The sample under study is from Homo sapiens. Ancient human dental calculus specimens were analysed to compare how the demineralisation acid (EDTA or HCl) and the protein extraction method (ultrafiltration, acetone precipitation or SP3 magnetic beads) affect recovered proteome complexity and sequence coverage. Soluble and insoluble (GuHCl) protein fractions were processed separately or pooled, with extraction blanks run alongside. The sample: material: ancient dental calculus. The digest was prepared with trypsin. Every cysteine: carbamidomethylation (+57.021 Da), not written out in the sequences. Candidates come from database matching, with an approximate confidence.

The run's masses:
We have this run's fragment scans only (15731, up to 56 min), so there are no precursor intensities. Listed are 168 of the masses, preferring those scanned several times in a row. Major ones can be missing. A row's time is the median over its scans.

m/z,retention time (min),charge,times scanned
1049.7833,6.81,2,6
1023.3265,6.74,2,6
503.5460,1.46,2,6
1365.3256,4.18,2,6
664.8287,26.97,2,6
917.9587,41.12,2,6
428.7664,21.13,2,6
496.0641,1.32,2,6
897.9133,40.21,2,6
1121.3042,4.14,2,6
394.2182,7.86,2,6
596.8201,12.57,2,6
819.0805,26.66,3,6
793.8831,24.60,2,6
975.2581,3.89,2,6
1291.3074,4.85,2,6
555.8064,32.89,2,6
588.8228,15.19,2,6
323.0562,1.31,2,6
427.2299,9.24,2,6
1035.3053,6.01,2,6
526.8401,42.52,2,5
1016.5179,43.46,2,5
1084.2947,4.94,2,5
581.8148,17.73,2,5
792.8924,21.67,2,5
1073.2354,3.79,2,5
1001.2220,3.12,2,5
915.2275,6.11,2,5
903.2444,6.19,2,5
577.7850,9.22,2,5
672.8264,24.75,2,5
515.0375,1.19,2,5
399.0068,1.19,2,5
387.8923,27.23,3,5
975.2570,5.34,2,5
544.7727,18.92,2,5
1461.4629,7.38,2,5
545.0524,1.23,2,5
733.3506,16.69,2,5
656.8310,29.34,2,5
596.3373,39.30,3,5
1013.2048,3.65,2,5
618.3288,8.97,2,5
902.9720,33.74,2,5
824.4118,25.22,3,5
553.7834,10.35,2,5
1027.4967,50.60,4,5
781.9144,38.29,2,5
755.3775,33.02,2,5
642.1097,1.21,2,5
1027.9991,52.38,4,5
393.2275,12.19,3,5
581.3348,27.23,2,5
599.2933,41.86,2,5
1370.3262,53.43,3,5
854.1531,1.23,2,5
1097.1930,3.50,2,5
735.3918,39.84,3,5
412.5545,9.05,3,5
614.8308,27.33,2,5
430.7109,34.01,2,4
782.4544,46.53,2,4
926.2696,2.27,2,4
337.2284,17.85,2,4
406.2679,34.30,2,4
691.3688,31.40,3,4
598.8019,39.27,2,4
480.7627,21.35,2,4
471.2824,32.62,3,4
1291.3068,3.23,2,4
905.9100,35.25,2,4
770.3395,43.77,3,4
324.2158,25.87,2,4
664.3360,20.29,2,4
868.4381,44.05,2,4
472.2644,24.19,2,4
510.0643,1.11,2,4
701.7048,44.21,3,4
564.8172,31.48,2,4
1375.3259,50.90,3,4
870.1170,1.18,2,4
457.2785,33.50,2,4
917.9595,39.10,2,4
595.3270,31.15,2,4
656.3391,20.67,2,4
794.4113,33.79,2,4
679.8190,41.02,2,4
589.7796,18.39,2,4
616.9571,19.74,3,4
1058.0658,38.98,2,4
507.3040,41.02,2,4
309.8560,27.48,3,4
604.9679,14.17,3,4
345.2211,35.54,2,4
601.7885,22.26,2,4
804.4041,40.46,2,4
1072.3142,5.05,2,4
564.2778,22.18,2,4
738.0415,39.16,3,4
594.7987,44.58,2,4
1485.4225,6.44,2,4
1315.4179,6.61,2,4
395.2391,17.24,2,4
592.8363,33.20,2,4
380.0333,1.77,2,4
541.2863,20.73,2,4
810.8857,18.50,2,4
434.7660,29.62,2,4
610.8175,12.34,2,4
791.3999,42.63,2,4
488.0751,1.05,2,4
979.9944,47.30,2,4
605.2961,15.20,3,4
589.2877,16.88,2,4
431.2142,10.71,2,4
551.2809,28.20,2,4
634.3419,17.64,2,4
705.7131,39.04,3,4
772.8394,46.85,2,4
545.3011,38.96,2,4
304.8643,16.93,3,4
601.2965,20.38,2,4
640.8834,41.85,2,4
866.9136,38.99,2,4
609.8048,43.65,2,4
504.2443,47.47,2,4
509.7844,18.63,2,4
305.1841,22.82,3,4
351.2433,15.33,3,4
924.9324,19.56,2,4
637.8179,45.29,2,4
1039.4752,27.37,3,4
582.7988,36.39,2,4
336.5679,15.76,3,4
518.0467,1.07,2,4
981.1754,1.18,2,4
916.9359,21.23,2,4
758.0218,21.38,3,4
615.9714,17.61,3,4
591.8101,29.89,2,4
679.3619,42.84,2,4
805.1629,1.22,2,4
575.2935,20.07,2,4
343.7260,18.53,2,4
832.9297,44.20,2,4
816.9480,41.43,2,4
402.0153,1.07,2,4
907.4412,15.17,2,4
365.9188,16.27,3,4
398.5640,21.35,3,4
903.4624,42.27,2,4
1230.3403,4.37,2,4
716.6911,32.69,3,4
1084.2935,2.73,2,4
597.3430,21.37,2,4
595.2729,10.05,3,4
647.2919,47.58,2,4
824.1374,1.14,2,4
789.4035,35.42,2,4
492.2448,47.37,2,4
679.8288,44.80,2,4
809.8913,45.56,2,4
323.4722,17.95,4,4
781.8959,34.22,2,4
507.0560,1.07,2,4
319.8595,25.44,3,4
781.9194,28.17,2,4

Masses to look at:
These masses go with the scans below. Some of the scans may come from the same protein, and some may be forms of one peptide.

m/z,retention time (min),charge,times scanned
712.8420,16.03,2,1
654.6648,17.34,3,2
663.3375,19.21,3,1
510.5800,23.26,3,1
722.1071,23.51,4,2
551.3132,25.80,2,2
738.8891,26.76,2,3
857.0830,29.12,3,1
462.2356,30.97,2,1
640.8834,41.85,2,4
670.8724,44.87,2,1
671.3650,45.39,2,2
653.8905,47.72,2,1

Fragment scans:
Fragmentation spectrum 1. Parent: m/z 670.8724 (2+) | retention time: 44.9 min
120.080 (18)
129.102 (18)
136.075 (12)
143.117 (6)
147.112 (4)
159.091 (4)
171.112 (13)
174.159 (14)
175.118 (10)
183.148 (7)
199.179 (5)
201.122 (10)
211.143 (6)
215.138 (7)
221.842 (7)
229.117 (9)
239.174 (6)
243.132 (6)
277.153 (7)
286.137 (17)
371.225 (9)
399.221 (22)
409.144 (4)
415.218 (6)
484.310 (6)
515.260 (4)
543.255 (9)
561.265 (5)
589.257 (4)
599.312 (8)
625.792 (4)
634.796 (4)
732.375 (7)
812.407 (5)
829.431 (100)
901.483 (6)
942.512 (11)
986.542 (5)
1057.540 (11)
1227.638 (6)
Interpretation: IGLDLPALNMQR
Est. probability: 0.99
Assigned peaks:
- y7, 829.431
- b4, 399.221
- internal GLD, 286.137
- b2, 171.112
- y9, 1057.540
- y8, 942.512
- y1, 175.118
- internal LD-28, 201.122
- a4, 371.225
- internal LD, 229.117
- internal LP-28, 183.148
- y6, 732.375
- a2, 143.117
- y11, 1227.638
- y7(2+), 415.218
- internal LP, 211.143
- y7-17, 812.407

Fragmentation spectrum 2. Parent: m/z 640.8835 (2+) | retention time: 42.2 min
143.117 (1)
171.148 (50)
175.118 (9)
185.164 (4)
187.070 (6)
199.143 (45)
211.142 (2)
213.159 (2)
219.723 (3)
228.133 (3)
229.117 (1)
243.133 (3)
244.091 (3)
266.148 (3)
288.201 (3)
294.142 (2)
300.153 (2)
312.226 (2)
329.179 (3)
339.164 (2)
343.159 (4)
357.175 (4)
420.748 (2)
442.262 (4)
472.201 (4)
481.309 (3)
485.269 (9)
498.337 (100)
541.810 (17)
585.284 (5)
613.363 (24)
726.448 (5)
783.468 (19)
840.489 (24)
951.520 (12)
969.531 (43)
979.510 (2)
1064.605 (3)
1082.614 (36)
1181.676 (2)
Interpretation: VVLEGGIDPILR
Est. probability: 0.99
Assigned peaks:
- y4, 498.337
- a2, 171.148
- b2, 199.143
- y9, 969.531
- y10, 1082.614
- y5, 613.363
- y8, 840.489
- y7, 783.468
- y10(2+), 541.810
- y9-18, 951.520
- y1, 175.118
- y9(2+), 485.269
- internal EG, 187.070
- y6, 726.448
- internal GGID, 343.159
- internal VL-28, 185.164
- internal LEGG, 357.175
- y4-17, 481.309
- y10-18, 1064.605
- internal GGI, 228.133
- internal LE, 243.133
- y2, 288.201
- internal EGG, 244.091
- b3, 312.226
- internal LEG, 300.153
- internal PI, 211.142
- y8(2+), 420.748
- internal VL, 213.159
- y11, 1181.676
- internal ID, 229.117

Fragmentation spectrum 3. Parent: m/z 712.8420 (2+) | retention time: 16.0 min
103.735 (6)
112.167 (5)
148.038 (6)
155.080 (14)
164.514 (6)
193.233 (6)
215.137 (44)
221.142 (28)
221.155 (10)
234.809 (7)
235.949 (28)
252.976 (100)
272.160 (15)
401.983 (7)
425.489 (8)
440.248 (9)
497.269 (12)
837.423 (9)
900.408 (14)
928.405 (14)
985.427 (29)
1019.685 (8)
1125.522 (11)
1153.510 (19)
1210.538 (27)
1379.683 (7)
Interpretation: SGDRGETGPAGPAGPV
Est. probability: 0.90
Assigned peaks:
- y2, 215.137
- b11, 985.427
- b14, 1210.538
- b13, 1153.510
- y3, 272.160
- a10, 900.408
- b10, 928.405
- y6, 497.269
- a13, 1125.522
- y5, 440.248

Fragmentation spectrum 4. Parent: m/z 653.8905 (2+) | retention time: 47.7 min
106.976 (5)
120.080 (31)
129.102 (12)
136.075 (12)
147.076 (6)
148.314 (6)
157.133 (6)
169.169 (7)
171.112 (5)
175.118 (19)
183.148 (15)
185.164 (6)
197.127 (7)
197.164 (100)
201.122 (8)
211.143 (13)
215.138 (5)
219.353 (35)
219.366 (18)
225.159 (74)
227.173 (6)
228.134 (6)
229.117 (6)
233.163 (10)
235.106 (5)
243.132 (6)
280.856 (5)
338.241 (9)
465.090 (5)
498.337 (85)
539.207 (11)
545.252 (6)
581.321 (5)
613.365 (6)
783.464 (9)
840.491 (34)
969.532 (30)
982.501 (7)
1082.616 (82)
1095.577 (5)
Compared with scan 2, this peptide measures about 26.01 Da heavier. Shared peaks include that scan's y1, y4, y5, y7, y8, y9 and y10. Moved by the same mass: that scan's b2 to 225.159, b3 to 338.241.
Interpretation: [Delta:H(2)C(2)]-VVLEGGIDPILR
Est. probability: 0.80
Other contenders: anything else 0.20
Assigned peaks:
- a2, 197.164
- y4, 498.337
- y10, 1082.616
- b2, 225.159
- y8, 840.491
- y9, 969.532
- y1, 175.118
- internal PI-28, 183.148
- internal PI, 211.143
- y7, 783.464
- b3, 338.241
- internal ID-28, 201.122
- internal LE, 243.132
- y5, 613.365
- internal ID, 229.117
- internal IL, 227.173
- internal GGI, 228.134
- internal LE-28, 215.138
- b6, 581.321
- internal GI, 171.112

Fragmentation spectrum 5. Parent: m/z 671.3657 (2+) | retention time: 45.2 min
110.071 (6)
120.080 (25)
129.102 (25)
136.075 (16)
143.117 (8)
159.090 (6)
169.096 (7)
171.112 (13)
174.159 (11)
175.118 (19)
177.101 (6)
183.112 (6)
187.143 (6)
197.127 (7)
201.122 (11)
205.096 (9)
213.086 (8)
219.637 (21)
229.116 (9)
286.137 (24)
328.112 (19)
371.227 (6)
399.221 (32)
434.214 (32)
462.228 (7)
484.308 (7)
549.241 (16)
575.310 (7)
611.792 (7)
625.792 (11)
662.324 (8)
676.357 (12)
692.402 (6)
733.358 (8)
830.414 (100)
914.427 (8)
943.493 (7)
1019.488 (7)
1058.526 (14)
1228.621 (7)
Relative to scan 1, the neutral mass is about 0.99 Da heavier. The peaks in common include that scan's b2, b4 and y1. Moved by the same mass: scan 1's y6 to 733.358, y7 to 830.414, y8 to 943.493, y9 to 1058.526, y11 to 1228.621.
Interpretation: IGLDLPALN[Deamidated]MQR
Est. probability: 0.95
Assigned peaks:
- y7, 830.414
- b4, 399.221
- y3, 434.214
- internal GLD, 286.137
- y1, 175.118
- y4, 549.241
- y9, 1058.526
- b2, 171.112
- internal LD-28, 201.122
- internal LD, 229.116
- y6, 733.358
- a2, 143.117
- y5, 662.324
- y11, 1228.621
- y8, 943.493
- internal PA, 169.096
- a4, 371.227

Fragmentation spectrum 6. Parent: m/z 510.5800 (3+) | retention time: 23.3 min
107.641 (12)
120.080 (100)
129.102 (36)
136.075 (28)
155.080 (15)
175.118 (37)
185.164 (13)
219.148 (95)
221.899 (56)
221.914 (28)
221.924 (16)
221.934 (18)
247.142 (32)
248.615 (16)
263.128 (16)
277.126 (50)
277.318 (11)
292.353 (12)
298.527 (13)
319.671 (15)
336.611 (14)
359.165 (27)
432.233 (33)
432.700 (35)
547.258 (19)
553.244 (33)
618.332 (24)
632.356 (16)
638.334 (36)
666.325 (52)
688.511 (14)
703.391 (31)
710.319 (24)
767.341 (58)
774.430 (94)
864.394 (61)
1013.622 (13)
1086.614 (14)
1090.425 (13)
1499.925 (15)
Interpretation: SRDHGLPGYN[Deamidated]AWR
Est. probability: 0.99
Assigned peaks:
- y7, 864.394
- y6, 767.341
- b6, 666.325
- b5(2+), 277.126
- y1, 175.118
- a6, 638.334
- y7(2+), 432.700
- b5, 553.244
- y3, 432.233
- imm(Y), 136.075
- b3, 359.165
- y5, 710.319
- y4, 547.258
- b4(2+), 248.615

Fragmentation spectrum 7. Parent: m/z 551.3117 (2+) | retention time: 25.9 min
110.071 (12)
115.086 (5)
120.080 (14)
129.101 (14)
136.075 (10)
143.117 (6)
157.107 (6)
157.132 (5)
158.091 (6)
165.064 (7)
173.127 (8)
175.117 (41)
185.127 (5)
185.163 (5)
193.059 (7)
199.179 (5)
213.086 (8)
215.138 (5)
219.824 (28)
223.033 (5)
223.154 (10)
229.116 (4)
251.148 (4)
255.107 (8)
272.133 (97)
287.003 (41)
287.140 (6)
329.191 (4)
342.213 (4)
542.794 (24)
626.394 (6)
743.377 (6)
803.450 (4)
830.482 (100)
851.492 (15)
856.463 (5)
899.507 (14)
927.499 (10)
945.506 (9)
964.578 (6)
Interpretation: RN[Deamidated]GFPVALAR
Est. probability: 0.99
Assigned peaks:
- y8, 830.482
- b2, 272.133
- y1, 175.117
- prec-17(2+), 542.794
- a9, 899.507
- imm(F), 120.080
- b9, 927.499
- y9, 945.506
- b2-17, 255.107
- y6, 626.394
- b5(2+), 287.140
- b7, 743.377
- y1-17, 158.091
- y1-18, 157.107
- b8, 856.463
- internal AL-28, 157.132
- internal AL, 185.127
- y3-17, 342.213

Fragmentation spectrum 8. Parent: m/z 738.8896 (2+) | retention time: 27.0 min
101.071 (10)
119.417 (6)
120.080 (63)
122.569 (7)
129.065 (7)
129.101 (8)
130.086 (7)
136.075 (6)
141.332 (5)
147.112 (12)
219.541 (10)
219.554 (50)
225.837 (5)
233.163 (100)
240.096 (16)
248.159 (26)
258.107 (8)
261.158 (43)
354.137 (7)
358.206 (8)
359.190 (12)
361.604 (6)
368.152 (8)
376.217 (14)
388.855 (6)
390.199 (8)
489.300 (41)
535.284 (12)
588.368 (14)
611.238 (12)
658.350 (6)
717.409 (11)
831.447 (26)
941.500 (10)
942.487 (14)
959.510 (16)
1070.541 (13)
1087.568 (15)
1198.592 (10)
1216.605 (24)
Interpretation: FLEQQNQ[Deamidated]VLQTK
Est. probability: 0.90
Other contenders: FLEQQN[Deamidated]QVLQTK 0.05
Localization is not certain.
Assigned peaks (best match):
- a2, 233.163
- imm(F), 120.080
- b2, 261.158
- y4, 489.300
- y7, 831.447
- y2, 248.159
- y10, 1216.605
- internal EQ-18, 240.096
- y8, 959.510
- y9, 1087.568
- y5, 588.368
- y8-17, 942.487
- y3, 376.217
- y9-17, 1070.541
- y9-18(2+), 535.284
- y3-17, 359.190
- y1, 147.112
- y6, 717.409
- imm(Q), 101.071
- y8-18, 941.500
- y10-18, 1198.592
- b3, 390.199
- y1-18, 129.101
- y3-18, 358.206
- internal EQ, 258.107
- y1-17, 130.086

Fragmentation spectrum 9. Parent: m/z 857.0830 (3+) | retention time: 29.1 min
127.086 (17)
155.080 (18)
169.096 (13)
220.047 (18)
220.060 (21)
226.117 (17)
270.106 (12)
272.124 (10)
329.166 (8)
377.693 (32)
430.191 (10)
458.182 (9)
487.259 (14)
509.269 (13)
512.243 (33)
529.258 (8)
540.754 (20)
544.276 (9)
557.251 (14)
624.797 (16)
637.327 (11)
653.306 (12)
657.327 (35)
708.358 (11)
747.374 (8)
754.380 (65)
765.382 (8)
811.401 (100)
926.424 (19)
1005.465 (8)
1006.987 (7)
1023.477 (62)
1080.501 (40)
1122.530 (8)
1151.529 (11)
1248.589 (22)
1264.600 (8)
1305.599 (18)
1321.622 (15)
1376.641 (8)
Interpretation: no reliable match

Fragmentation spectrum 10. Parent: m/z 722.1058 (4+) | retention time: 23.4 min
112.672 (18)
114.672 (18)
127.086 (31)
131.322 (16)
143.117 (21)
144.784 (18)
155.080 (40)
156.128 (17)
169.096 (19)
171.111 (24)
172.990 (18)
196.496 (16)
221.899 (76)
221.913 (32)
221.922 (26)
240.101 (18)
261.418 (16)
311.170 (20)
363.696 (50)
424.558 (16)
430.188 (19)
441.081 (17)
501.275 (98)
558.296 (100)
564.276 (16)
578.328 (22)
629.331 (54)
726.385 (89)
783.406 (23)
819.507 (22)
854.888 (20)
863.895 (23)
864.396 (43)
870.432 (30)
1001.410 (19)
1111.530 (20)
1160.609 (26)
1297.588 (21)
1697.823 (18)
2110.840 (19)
Interpretation: GLTGPIGPP[Oxidation]GPAGAP[Oxidation]GDKGESGP[Oxidation]SGPAGPTGAR
Est. probability: 0.25
Other contenders: anything else 0.75
Assigned peaks:
- y6, 558.296
- y5, 501.275
- y8, 726.385
- y7, 629.331
- y8(2+), 363.696
- y19(2+) 13C, 864.396
- internal GP, 155.080
- internal GP-28, 127.086
- y10, 870.432
- b2, 171.111
- y19(2+), 863.895
- y9, 783.406
- b7-18, 578.328
- a2, 143.117
- y19-18(2+), 854.888
- b4-18, 311.170
- internal DKGE, 430.188
- internal PA, 169.096
- y13(2+), 564.276

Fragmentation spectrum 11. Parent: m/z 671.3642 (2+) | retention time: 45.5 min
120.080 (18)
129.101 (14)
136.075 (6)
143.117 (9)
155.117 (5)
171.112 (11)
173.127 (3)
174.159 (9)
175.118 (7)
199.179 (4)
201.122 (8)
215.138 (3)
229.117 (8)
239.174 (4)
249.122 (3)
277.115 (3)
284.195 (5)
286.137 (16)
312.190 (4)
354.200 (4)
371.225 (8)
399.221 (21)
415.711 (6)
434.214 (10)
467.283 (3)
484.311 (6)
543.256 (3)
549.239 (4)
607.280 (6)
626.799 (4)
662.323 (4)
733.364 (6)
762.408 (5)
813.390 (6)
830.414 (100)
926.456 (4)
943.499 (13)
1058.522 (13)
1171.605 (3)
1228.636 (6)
The same precursor as scan 5 and at about the same time. Shared peaks include scan 5's y3, y4, y5, y6, y7, y8, y9 and y11.
Interpretation: IGLDLPALN[Deamidated]MQR
Est. probability: 0.95
Assigned peaks:
- y7, 830.414
- b4, 399.221
- internal GLD, 286.137
- y8, 943.499
- y9, 1058.522
- b2, 171.112
- y3, 434.214
- a2, 143.117
- internal LD, 229.117
- a4, 371.225
- internal LD-28, 201.122
- y1, 175.118
- y11, 1228.636
- y7-17, 813.390
- y7(2+), 415.711
- y6, 733.364
- b3, 284.195
- y5, 662.323
- y4, 549.239
- y10, 1171.605

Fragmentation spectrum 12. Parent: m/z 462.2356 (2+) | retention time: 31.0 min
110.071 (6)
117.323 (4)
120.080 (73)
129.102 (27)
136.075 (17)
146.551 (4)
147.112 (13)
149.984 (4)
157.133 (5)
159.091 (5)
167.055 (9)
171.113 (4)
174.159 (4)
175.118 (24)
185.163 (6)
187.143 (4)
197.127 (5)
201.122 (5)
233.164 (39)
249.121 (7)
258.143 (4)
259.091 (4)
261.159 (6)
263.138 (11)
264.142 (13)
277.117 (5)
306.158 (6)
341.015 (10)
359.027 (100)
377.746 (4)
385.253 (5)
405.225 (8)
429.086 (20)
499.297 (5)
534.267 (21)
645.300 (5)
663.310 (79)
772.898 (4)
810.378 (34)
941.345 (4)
Interpretation: LFEQ[Deamidated]VMR
Est. probability: 0.99
Assigned peaks:
- y5, 663.310
- imm(F), 120.080
- a2, 233.164
- y6, 810.378
- y1, 175.118
- y4, 534.267
- y3, 405.225
- internal FE-28, 249.121
- b2, 261.159
- y2, 306.158
- y5-18, 645.300
- internal FE, 277.117
- internal EQ[Deamidated], 259.091

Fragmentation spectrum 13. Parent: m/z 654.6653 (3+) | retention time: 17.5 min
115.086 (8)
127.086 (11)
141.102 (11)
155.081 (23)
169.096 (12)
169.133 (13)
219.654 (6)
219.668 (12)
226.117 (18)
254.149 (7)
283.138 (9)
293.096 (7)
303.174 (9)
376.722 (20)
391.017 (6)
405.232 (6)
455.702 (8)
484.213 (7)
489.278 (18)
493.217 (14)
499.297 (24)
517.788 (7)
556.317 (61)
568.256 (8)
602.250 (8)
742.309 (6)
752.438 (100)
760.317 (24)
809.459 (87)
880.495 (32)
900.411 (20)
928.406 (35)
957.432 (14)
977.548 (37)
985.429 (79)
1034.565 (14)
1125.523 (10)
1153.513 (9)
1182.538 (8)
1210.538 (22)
Against scan 3, this peptide measures about 537.30 Da heavier. Shared peaks include scan 3's b10, b11, b13 and b14. Shifted by that mass: that scan's y2 to 752.438 (y8 here), y3 to 809.459 (y9 here), y5 to 977.548 (y11 here), y6 to 1034.565 (y12 here).
Interpretation: SGDRGETGPAGPAGPVGPVGAR
Est. probability: 0.90
Assigned peaks:
- y8, 752.438
- y9, 809.459
- b11, 985.429
- y6, 556.317
- y11, 977.548
- b10, 928.406
- y10, 880.495
- y5, 499.297
- b8, 760.317
- internal GP, 155.081
- b14, 1210.538
- y8(2+), 376.722
- a10, 900.411
- y11(2+), 489.278
- internal GPA, 226.117
- y12, 1034.565
- a11, 957.432
- b11(2+), 493.217
- internal PA, 169.096
- internal PA-28, 141.102
- internal GP-28, 127.086
- a13, 1125.523
- internal GPAG, 283.138
- y3, 303.174
- b13, 1153.513
- b13-18(2+), 568.256
- b6, 602.250
- b10-18(2+), 455.702
- a14, 1182.538
- internal GPV, 254.149
- b11-18(2+), 484.213
- y12(2+), 517.788
- b8-18, 742.309
- y9(2+), 405.232

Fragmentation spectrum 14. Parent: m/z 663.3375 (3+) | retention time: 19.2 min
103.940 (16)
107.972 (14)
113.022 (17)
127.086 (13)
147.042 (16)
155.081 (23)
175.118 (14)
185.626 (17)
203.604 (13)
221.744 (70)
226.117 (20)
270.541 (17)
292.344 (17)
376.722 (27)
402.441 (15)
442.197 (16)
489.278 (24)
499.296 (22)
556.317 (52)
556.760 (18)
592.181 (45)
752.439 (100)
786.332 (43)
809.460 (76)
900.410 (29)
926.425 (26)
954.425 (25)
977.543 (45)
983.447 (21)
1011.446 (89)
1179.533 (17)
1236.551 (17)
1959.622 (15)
Interpretation: unassigned

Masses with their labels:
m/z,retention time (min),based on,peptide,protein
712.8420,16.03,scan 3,SGDRGETGPAGPAGPV,COL1A1
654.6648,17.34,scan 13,SGDRGETGPAGPAGPVGPVGAR,COL1A1
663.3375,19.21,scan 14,unassigned,-
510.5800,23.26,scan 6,SRDHGLPGYN[Deamidated]AWR,MPO (or a close relative)
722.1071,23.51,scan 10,GLTGPIGPP[Oxidation]GPAGAP[Oxidation]GDKGESGP[Oxidation]SGPAGPTGAR (only a guess),"COL1A1, if the peptide is right"
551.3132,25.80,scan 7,RN[Deamidated]GFPVALAR,MPO
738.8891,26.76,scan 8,FLEQQNQ[Deamidated]VLQTK (site uncertain),"KRT1 (or a close relative), a contaminant"
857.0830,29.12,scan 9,unassigned,-
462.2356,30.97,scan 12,LFEQ[Deamidated]VMR,MPO
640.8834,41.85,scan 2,VVLEGGIDPILR,MPO
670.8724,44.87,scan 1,IGLDLPALNMQR,MPO
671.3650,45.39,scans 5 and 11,IGLDLPALN[Deamidated]MQR,MPO
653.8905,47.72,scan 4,[Delta:H(2)C(2)]-VVLEGGIDPILR (uncertain),"MPO, if the peptide is right"

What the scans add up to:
- Scans 1, 2, 5, 6, 7, 11 and 12: 5 peptides of Myeloperoxidase (MPO, P05164). These scans cover residues 219-228, 537-548 and 572-603 of its 745 residues. 1 of the peptides could also come from a close relative. Scan 4 may belong here too.
- Scans 3 and 13: 2 peptides of Collagen alpha-1(I) chain (COL1A1, P02452). These scans cover residues 1063-1084 of its 1464 residues. Scan 10 may belong here too.